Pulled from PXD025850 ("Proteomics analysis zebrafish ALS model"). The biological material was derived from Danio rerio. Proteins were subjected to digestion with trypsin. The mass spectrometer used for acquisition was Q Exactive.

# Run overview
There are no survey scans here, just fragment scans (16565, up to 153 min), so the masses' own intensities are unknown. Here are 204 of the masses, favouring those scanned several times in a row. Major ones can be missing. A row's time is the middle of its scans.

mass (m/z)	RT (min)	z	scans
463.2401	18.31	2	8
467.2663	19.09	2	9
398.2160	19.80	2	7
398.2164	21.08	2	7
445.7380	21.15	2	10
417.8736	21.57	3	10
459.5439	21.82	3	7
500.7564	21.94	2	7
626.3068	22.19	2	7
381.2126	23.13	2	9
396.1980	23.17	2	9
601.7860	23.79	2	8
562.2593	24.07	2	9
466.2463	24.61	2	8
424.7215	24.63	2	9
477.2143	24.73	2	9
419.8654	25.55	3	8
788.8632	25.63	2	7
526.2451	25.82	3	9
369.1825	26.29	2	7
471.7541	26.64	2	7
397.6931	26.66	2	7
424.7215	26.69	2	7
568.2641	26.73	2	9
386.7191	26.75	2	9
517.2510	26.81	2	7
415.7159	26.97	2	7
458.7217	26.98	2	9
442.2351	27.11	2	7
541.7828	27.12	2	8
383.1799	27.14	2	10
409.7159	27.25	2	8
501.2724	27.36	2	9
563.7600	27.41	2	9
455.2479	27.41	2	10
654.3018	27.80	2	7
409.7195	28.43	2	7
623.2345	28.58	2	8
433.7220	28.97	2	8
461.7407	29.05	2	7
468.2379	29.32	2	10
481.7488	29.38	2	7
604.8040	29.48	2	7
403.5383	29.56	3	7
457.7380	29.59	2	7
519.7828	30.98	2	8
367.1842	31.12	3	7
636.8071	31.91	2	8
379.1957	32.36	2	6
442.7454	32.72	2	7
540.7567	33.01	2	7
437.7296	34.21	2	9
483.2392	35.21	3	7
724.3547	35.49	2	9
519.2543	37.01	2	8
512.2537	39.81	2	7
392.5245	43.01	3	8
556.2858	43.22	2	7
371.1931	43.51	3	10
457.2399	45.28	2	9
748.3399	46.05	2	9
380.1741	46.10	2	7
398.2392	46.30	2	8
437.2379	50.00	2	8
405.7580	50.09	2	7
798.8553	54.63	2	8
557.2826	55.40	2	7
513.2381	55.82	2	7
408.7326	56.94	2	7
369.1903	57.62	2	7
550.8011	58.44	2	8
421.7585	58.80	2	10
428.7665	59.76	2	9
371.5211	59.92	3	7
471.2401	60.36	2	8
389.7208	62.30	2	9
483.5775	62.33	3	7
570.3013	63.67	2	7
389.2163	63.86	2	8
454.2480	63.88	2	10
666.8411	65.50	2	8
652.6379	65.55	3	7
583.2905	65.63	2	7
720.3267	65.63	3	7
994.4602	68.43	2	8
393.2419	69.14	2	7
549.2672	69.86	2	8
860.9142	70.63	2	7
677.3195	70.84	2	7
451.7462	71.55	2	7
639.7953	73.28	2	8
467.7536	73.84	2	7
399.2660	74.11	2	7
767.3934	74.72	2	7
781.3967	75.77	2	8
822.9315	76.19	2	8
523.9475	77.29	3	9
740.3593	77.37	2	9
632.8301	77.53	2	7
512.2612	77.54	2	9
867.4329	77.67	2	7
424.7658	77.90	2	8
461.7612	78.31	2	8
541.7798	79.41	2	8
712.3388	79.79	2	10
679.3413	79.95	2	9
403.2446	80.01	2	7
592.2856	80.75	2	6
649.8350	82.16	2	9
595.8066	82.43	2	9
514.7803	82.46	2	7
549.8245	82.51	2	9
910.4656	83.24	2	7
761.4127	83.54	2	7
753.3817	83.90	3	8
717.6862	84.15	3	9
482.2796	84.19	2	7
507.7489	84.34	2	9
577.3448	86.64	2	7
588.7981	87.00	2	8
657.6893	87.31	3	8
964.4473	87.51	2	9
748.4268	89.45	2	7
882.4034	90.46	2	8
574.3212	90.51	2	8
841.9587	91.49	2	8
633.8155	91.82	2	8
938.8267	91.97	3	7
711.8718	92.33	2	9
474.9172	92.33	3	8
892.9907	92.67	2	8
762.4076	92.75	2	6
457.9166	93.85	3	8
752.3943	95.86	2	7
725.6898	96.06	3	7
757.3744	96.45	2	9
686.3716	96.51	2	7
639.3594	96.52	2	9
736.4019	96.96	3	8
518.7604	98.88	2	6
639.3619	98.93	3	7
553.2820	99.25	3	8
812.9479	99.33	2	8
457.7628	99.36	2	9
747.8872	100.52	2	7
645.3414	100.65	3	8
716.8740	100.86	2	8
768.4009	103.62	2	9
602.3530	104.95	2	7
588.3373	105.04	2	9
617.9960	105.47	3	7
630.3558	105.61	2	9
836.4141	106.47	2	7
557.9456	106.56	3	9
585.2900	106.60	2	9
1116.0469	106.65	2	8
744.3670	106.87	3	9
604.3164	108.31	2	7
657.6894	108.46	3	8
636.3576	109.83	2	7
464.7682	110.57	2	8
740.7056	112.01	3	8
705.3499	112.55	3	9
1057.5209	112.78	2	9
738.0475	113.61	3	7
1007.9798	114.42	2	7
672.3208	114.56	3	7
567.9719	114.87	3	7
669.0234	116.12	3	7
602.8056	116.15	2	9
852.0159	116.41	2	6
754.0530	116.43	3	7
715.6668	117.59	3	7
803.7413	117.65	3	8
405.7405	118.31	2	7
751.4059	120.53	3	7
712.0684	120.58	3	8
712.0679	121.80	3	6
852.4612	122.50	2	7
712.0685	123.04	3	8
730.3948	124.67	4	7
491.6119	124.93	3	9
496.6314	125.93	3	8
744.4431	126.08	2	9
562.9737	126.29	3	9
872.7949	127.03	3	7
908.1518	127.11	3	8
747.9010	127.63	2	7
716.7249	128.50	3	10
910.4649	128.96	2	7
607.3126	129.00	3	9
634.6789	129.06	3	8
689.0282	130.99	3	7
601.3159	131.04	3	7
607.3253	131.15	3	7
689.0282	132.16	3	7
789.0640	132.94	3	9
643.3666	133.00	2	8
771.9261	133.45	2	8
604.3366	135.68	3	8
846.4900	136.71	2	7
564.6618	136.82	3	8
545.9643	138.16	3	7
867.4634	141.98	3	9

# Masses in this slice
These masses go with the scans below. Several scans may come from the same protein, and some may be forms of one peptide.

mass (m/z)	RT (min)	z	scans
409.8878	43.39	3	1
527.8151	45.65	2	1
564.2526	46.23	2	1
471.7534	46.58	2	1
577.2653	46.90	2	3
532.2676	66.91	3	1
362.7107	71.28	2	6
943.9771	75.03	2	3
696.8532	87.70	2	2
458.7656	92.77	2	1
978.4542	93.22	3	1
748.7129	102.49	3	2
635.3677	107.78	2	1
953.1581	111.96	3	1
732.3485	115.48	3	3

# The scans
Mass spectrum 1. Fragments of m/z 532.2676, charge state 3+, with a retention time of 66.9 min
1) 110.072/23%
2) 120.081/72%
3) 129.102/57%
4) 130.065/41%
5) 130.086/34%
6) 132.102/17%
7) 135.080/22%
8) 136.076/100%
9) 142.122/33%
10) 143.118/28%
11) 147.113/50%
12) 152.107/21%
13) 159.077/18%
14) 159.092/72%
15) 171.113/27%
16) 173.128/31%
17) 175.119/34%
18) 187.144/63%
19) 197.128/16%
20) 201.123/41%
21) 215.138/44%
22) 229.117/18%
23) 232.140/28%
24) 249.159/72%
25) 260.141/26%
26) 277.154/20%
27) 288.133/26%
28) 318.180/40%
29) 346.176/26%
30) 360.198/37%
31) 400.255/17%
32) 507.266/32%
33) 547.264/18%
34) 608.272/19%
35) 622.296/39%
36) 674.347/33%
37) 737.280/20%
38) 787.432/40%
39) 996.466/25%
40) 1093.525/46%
Proposed peptide: LTWTPGDEHNSPIK - 90%
Source protein: Neural cell adhesion molecule L1 (nrcama, A0A8M2BC02)
Fragment ions:
- immonium H, 110.07
- y1-H2O, 129.10
- y1-NH3, 130.09
- y1, 147.11
- immonium W, 159.09
- a2, 187.14
- b2-H2O, 197.13
- b2, 215.14
- y10^2, 547.26
- y9, 996.47
- y10, 1093.53

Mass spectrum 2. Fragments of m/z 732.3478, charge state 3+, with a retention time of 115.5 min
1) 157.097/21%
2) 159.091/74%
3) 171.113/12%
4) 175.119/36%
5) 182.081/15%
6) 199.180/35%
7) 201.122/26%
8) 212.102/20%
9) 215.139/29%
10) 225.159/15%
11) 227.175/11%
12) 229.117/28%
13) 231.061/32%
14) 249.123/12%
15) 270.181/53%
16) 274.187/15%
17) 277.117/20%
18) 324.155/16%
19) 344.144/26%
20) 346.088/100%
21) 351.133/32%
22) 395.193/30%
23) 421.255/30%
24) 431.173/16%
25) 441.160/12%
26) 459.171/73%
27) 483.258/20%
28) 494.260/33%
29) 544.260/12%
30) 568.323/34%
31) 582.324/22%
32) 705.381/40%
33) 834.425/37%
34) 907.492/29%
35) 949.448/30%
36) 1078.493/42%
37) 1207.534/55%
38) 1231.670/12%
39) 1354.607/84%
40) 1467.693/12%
Proposed peptide: VGIIDDDIFEEDEHFFVR - 99%
Source protein: Sodium/calcium exchanger 2b isoform X1 (slc8a2b, A0A8M3AIS0)
Fragment ions:
- b2, 157.10
- y1, 175.12
- b3, 270.18
- y2, 274.19
- int IDD, 344.14
- int DDD, 346.09
- y3, 421.26
- int IDDD, 459.17
- y4, 568.32
- y5, 705.38
- y6, 834.43
- y7, 949.45
- y8, 1078.49
- y9, 1207.53
- y10, 1354.61
- y11, 1467.69

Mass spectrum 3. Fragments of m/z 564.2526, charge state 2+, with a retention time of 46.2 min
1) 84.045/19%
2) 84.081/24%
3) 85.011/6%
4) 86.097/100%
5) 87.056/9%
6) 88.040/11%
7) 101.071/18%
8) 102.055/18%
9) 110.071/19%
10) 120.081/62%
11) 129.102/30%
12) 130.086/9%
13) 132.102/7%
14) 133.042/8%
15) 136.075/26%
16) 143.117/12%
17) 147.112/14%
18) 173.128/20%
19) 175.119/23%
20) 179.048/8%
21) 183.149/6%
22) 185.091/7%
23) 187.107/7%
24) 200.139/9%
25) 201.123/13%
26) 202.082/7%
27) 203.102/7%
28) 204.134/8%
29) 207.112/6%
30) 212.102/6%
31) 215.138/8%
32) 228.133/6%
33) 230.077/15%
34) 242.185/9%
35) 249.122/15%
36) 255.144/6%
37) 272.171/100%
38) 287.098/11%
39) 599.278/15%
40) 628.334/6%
Proposed peptide: DNGELPDDPR - 99%
Source protein: Neural cell adhesion molecule L1 (nrcama, A0A8M2BC02)
Fragment ions:
- immonium E-H2O, 84.05
- immonium L/I, 86.10
- immonium N, 87.06
- a1, 88.04
- immonium E, 102.06
- y1, 175.12
- a2, 202.08
- b2, 230.08
- y2-NH3, 255.14
- y2, 272.17
- b3, 287.10
- y5, 599.28

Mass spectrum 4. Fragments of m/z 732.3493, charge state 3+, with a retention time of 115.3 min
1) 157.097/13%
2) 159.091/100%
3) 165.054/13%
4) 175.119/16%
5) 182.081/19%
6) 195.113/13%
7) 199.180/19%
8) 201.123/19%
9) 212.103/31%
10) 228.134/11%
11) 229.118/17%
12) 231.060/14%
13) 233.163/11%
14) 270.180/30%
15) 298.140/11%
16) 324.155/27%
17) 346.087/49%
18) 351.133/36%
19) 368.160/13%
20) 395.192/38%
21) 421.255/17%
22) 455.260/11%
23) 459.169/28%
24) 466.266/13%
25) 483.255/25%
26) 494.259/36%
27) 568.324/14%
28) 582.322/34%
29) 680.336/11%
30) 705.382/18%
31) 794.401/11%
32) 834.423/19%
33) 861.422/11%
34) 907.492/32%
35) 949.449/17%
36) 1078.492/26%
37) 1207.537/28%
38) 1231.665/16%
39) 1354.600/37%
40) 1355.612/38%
The same precursor as scan 2 and at about the same time. The peaks in common include that scan's y3, y4, y5, y6, y7, y8, y9 and y10.
Proposed peptide: VGIIDDDIFEEDEHFFVR - 99%
Source protein: Sodium/calcium exchanger 2b isoform X1 (slc8a2b, A0A8M3AIS0)
Fragment ions:
- b2, 157.10
- y1, 175.12
- b3, 270.18
- int DDD, 346.09
- y3, 421.26
- int IDDD, 459.17
- y4, 568.32
- y5, 705.38
- y6, 834.42
- y7, 949.45
- y8, 1078.49
- y9, 1207.54
- y10, 1354.60
- y10+i, 1355.61

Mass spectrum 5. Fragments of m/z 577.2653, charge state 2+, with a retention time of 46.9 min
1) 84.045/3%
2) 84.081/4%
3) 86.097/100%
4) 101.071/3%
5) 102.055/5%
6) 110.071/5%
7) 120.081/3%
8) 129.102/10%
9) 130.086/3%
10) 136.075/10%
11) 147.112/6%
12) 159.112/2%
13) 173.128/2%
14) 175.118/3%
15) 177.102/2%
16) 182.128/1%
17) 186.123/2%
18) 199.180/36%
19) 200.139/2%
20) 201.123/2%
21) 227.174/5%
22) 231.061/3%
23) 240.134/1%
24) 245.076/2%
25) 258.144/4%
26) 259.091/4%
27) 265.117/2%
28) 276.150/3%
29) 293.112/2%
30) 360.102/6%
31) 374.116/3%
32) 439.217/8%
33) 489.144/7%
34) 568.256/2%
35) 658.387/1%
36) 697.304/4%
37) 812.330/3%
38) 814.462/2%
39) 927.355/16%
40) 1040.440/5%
Proposed peptide: IIDDEEYEK - 99%
Source protein: Sodium/calcium exchanger 2b isoform X1 (slc8a2b, A0A8M3AIS0)
Fragment ions:
- immonium E-H2O, 84.05
- immonium K-NH3, 84.08
- immonium L/I, 86.10
- immonium E, 102.06
- y1-H2O, 129.10
- y1-NH3, 130.09
- immonium Y, 136.08
- y1, 147.11
- a2, 199.18
- b2, 227.17
- int DD, 231.06
- int DE, 245.08
- y2-H2O, 258.14
- int EE, 259.09
- int EY-CO, 265.12
- y2, 276.15
- int EY, 293.11
- int DDE, 360.10
- int DEE, 374.12
- y3, 439.22
- int DDEE, 489.14
- y4, 568.26
- y5, 697.30
- y6, 812.33
- y7, 927.36
- y8, 1040.44

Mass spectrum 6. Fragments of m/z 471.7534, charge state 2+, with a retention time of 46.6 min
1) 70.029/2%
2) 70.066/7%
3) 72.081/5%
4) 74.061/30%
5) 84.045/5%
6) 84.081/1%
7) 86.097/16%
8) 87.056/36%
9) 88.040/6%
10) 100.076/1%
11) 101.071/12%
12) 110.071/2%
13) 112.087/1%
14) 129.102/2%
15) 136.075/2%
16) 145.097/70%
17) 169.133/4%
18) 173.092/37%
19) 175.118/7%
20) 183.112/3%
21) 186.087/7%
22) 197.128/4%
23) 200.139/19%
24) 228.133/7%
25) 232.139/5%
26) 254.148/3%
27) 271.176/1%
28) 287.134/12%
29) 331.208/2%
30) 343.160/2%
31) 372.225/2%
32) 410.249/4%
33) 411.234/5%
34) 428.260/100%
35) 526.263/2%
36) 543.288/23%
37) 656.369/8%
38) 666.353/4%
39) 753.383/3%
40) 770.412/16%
Proposed peptide: TANIDPVGR - 99%
Source protein: Guanine nucleotide-binding protein G(I)/G(S)/G(T) subunit beta-1 (gnb1, Q6PH57)
Fragment ions:
- immonium P, 70.07
- immonium V, 72.08
- a1, 74.06
- immonium L/I, 86.10
- immonium N, 87.06
- immonium D, 88.04
- immonium R-NH3, 112.09
- a2, 145.10
- int PV-CO, 169.13
- b2, 173.09
- y1, 175.12
- int AN, 186.09
- int PV, 197.13
- int NI-CO, 200.14
- int NI, 228.13
- y2, 232.14
- int PVG, 254.15
- b3, 287.13
- y3, 331.21
- int NID, 343.16
- y4-H2O, 410.25
- y4-NH3, 411.23
- y4, 428.26
- y5-NH3, 526.26
- y5, 543.29
- y6, 656.37
- y7-NH3, 753.38
- y7, 770.41

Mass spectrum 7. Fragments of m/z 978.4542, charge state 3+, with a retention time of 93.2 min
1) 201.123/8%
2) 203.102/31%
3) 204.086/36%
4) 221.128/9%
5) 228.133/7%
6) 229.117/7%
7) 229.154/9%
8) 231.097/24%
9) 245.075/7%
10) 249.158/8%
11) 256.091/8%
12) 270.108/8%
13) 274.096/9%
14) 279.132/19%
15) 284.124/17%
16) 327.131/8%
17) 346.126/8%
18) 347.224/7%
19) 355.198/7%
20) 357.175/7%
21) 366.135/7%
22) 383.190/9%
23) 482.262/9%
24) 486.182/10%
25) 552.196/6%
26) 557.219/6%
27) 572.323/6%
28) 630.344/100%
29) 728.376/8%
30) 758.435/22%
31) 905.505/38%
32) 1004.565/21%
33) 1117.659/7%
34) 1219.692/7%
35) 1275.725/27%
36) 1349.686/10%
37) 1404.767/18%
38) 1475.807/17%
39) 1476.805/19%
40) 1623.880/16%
Proposed peptide: TEDGTANAGSDYEFAEGTLVFKPGETVK - 90%
Source protein: a variant or close relative of Sodium/calcium exchanger 2b isoform X1 (slc8a2b, A0A8M3AIS0)
Fragment ions:
- int TV, 201.12
- a2, 203.10
- y2-NH3, 229.15
- b2, 231.10
- int ED, 245.08
- int PGE, 284.12
- b3, 346.13
- y3, 347.22
- b5-H2O, 486.18
- b6-H2O, 557.22
- y6, 630.34
- y7, 758.44
- y8, 905.51
- y9, 1004.57
- y10, 1117.66
- y12, 1275.73
- y13, 1404.77
- y14, 1475.81
- y14+i, 1476.81

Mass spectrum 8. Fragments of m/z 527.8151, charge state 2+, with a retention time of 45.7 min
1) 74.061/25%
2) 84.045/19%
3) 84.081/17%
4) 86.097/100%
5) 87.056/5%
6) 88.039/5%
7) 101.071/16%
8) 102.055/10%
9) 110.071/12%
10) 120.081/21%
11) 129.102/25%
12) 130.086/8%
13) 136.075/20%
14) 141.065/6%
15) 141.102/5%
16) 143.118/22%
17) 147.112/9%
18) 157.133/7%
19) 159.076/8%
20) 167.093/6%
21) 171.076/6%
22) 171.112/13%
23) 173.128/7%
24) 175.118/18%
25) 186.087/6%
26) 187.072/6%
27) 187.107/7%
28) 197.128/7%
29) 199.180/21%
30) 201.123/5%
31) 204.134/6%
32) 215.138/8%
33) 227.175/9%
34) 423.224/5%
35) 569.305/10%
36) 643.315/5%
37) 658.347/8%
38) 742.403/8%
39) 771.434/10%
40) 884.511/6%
Proposed peptide: AVIIEPEKR - 95%
Source protein: Fructose-1,6-bisphosphatase 1 (fbp1b, Q7T337)
Fragment ions:
- immonium E-H2O, 84.05
- immonium K-NH3, 84.08
- immonium L/I, 86.10
- immonium E, 102.06
- a2, 143.12
- b2, 171.11
- y1, 175.12
- y5, 658.35
- y6, 771.43
- y7, 884.51

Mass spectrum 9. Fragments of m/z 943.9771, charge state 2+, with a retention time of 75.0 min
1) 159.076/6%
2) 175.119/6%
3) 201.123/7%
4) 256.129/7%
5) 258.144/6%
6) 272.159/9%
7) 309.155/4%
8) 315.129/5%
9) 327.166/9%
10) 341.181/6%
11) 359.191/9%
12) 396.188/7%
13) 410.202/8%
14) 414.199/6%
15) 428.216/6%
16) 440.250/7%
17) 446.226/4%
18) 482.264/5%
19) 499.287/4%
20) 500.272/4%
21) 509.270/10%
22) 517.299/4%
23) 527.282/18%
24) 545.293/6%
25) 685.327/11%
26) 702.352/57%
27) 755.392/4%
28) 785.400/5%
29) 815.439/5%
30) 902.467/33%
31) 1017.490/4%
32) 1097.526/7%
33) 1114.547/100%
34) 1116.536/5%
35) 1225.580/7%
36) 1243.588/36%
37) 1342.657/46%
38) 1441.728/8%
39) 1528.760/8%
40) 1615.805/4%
Proposed peptide: TGLSSVVEPDSIPTNTNR - 99%
Source protein: Solute carrier family 12 member 5 isoform X1 (slc12a5a, A0AC58JWE2)
Fragment ions:
- b2, 159.08
- y1, 175.12
- int LS, 201.12
- int GLS, 258.14
- b3, 272.16
- b4-H2O, 341.18
- b4, 359.19
- int PTNT, 414.20
- b5-H2O, 428.22
- b5, 446.23
- a6, 517.30
- b6-H2O, 527.28
- b6, 545.29
- y6-NH3, 685.33
- y6, 702.35
- b8-H2O, 755.39
- y7, 815.44
- y8, 902.47
- y9, 1017.49
- y10-NH3, 1097.53
- y10, 1114.55
- y11-H2O, 1225.58
- y11, 1243.59
- y12, 1342.66
- y13, 1441.73
- y14, 1528.76
- y15, 1615.81

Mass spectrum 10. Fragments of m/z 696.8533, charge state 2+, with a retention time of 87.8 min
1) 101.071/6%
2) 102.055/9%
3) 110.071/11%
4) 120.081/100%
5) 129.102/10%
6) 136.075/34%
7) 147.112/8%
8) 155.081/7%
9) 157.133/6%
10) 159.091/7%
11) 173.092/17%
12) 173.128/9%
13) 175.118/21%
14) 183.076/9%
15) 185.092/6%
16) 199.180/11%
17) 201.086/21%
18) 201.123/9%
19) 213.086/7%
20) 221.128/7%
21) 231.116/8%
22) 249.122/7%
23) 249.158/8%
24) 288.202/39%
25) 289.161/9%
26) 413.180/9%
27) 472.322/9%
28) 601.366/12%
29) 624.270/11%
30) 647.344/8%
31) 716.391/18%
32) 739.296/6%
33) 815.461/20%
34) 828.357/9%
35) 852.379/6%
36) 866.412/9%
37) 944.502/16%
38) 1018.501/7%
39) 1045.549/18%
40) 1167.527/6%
Proposed peptide: EAFTEVDEALIR - 99%
Source protein: Neural cell adhesion molecule L1 (nrcama, A0A8M2BC02)
Fragment ions:
- a1, 102.06
- immonium F, 120.08
- a2, 173.09
- y1, 175.12
- b2-H2O, 183.08
- b2, 201.09
- int FT-CO, 221.13
- int FT, 249.12
- y2, 288.20
- y4, 472.32
- y5, 601.37
- y6, 716.39
- y7, 815.46
- y8, 944.50
- y9, 1045.55

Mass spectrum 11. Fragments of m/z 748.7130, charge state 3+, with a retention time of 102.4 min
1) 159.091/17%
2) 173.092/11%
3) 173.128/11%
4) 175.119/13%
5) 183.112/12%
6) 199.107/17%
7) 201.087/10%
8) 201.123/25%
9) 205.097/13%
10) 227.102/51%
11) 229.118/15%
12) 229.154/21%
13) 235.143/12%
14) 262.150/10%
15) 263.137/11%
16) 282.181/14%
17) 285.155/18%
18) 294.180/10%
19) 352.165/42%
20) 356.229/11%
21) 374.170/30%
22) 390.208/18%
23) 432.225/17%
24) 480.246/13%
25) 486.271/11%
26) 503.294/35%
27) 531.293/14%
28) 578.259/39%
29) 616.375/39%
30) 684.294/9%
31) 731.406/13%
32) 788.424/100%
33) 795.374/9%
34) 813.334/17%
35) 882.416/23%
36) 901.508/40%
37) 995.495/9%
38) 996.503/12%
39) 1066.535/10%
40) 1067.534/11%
Proposed peptide: VGVGAFPTEQNNEIGDLLQSR - 90%
Source protein: Adenylosuccinate synthetase (adssl, A0A8M1P7Y0)
Fragment ions:
- y1, 175.12
- y2, 262.15
- int GVGA, 285.16
- y3, 390.21
- y4-NH3, 486.27
- y4, 503.29
- b6, 531.29
- y5, 616.38
- int PTEQNN, 684.29
- y6, 731.41
- y7, 788.42
- y8, 901.51
Another precursor seems to contribute: LSVEALSSLDGEFK (2+), giving b2 201.12, y2 294.18, y4 480.25, y8 882.42, y9 995.50, y10 1066.54

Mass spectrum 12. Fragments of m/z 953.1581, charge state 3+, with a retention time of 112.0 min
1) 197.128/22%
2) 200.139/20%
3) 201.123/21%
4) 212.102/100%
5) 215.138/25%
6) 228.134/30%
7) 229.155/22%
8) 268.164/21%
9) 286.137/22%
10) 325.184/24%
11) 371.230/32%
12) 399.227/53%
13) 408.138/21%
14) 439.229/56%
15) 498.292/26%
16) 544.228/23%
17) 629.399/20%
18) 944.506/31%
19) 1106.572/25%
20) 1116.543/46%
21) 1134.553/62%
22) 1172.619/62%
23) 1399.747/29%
Proposed peptide: VLAGHYQTTYPNLNIDIDAELQQLK - 60%
Source protein: Adenylosuccinate synthetase (adssl, A0A8M1P7Y0), if the peptide is right
Fragment ions:
- y3-NH3, 371.23
- int PNLN, 439.23
- y5, 629.40
- y8, 944.51
- a10, 1106.57
- b10-H2O, 1116.54
- b10, 1134.55
- y10, 1172.62
- y12, 1399.75

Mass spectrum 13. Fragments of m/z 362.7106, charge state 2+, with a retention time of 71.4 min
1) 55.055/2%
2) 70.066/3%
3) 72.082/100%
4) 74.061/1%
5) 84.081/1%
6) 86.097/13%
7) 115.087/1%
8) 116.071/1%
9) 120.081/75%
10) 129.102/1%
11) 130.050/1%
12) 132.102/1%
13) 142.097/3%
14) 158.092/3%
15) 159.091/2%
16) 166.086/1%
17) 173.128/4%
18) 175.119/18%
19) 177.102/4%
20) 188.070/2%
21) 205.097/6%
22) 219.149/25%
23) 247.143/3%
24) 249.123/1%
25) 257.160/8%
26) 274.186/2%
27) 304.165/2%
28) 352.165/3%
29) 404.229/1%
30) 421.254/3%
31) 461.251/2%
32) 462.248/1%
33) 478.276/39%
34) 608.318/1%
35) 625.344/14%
Proposed peptide: no peptide assigned

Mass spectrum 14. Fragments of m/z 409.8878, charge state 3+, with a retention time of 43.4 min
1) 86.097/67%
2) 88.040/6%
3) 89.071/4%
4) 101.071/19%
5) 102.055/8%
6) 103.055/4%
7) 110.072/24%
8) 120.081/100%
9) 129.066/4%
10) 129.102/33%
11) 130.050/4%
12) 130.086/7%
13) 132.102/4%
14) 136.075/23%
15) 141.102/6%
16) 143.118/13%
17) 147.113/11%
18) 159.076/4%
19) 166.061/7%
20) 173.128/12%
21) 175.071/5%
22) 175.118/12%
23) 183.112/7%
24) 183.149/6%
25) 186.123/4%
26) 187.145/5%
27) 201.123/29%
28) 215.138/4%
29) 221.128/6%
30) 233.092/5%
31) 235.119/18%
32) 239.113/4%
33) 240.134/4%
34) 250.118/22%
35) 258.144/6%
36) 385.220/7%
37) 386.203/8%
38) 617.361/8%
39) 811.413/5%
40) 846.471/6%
Proposed peptide: FPHTQTIQQK - 85%
Source protein: Neural cell adhesion molecule L1 (nrcama, A0A8M2BC02)
Fragment ions:
- immonium L/I, 86.10
- immonium Q, 101.07
- immonium H, 110.07
- immonium F, 120.08
- y1-H2O, 129.10
- y1-NH3, 130.09
- y1, 147.11
- int TI-CO, 187.15
- int TI, 215.14
- int PH, 235.12
- int HT, 239.11
- y2-NH3, 258.14
- y3-H2O, 385.22
- y3-NH3, 386.20
- y5, 617.36
- y7, 846.47

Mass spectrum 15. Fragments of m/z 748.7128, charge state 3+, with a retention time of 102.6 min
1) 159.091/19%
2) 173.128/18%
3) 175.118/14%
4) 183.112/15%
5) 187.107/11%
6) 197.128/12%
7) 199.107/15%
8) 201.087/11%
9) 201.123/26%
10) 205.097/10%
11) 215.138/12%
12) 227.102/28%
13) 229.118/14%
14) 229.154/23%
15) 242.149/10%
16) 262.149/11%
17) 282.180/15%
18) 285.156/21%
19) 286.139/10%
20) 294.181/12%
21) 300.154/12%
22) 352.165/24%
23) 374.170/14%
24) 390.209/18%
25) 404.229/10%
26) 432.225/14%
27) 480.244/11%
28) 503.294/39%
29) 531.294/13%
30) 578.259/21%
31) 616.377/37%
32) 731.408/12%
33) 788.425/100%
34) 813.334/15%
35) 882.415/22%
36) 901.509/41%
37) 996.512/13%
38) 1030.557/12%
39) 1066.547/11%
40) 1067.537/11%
Same precursor as scan 11 and at about the same time. Recurring here: scan 11's y1, y2, y3, y4, y5, y6, y7 and y8.
Proposed peptide: VGVGAFPTEQNNEIGDLLQSR - 99%
Source protein: Adenylosuccinate synthetase (adssl, A0A8M1P7Y0)
Fragment ions:
- y1, 175.12
- y2, 262.15
- int GVGA, 285.16
- int IGD, 286.14
- int EIG, 300.15
- y3, 390.21
- y4, 503.29
- b6, 531.29
- y5, 616.38
- y6, 731.41
- y7, 788.43
- y8, 901.51
- y9, 1030.56

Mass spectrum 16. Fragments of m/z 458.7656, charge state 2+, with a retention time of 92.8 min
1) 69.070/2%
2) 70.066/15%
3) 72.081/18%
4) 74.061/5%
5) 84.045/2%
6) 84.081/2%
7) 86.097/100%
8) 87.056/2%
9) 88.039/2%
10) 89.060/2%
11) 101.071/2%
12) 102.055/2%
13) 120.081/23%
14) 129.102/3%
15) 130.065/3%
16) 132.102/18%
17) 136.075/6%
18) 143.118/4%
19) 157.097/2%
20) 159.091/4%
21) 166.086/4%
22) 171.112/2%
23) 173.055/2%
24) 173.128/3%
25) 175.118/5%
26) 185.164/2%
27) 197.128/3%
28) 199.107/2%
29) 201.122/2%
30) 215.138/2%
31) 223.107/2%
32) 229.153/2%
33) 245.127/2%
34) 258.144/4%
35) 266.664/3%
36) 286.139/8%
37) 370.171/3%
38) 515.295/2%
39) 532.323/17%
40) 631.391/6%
Proposed peptide: DGIVPFLR - 90%
Source protein: Solute carrier family 12 member 5 isoform X1 (slc12a5a, A0AC58JWE2)
Fragment ions:
- immonium P, 70.07
- immonium V, 72.08
- immonium L/I, 86.10
- a1, 88.04
- immonium F, 120.08
- int GI-CO, 143.12
- int GI, 171.11
- b2, 173.06
- y1, 175.12
- int VP, 197.13
- int PF, 245.13
- a3, 258.14
- y4^2, 266.66
- b3, 286.14
- y4-NH3, 515.30
- y4, 532.32
- y5, 631.39

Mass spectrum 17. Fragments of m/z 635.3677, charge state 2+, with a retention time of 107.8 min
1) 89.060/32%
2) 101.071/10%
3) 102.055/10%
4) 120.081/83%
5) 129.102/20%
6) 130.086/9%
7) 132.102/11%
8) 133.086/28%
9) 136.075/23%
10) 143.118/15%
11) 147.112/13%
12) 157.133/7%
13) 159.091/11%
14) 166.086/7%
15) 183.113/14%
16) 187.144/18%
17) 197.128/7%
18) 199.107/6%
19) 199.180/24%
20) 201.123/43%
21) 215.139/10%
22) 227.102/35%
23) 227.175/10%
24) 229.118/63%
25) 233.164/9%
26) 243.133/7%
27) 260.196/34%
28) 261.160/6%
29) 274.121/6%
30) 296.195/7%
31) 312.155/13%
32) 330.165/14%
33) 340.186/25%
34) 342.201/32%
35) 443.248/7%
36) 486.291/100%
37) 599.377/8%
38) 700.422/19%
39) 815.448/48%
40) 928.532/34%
Proposed peptide: LDILDTLPEIK - 99%
Source protein: Adenylosuccinate synthetase (adssl, A0A8M1P7Y0)
Fragment ions:
- immonium E, 102.06
- y1-H2O, 129.10
- y1-NH3, 130.09
- y1, 147.11
- int TL-CO, 187.14
- int TL-H2O, 197.13
- int PE-CO, 199.11
- int IL-CO, 199.18
- a2, 201.12
- int TL, 215.14
- int PE, 227.10
- int IL, 227.18
- b2, 229.12
- int EI, 243.13
- y2, 260.20
- int LDT-H2O, 312.16
- int LDT, 330.17
- int LPE, 340.19
- b3, 342.20
- int ILDT, 443.25
- y4, 486.29
- y5, 599.38
- y6, 700.42
- y7, 815.45
- y8, 928.53

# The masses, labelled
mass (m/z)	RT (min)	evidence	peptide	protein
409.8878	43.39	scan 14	FPHTQTIQQK	nrcama
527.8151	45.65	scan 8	AVIIEPEKR	fbp1b
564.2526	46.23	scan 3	DNGELPDDPR	nrcama
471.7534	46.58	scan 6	TANIDPVGR	gnb1
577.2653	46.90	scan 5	IIDDEEYEK	slc8a2b
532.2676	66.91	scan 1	LTWTPGDEHNSPIK	nrcama
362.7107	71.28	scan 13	no label	-
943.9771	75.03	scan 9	TGLSSVVEPDSIPTNTNR	slc12a5a
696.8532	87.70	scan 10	EAFTEVDEALIR	nrcama
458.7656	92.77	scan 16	DGIVPFLR	slc12a5a
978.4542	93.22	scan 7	TEDGTANAGSDYEFAEGTLVFKPGETVK	a variant or close relative of slc8a2b
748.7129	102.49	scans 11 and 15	VGVGAFPTEQNNEIGDLLQSR	adssl
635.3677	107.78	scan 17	LDILDTLPEIK	adssl
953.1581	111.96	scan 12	VLAGHYQTTYPNLNIDIDAELQQLK (uncertain)	adssl, if the peptide is right
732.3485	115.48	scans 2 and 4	VGIIDDDIFEEDEHFFVR	slc8a2b

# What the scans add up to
- Scans 1, 3, 10 and 14: 4 peptides of Neural cell adhesion molecule L1 (nrcama, A0A8M2BC02). These scans cover residues 221-230, 583-592, 664-677 and 1041-1052 of its 1324 residues.
- Scans 2, 4, 5 and 7: 3 peptides of Sodium/calcium exchanger 2b isoform X1 (slc8a2b, A0A8M3AIS0) or of its close relatives.
- Scans 9 and 16: 2 peptides of Solute carrier family 12 member 5 isoform X1 (slc12a5a, A0AC58JWE2). These scans cover residues 395-412 and 538-545 of its 1145 residues.
- Scans 11, 15 and 17: 2 peptides of Adenylosuccinate synthetase (adssl, A0A8M1P7Y0). These scans cover residues 316-336 and 375-385 of its 468 residues. Scan 12 may belong here too.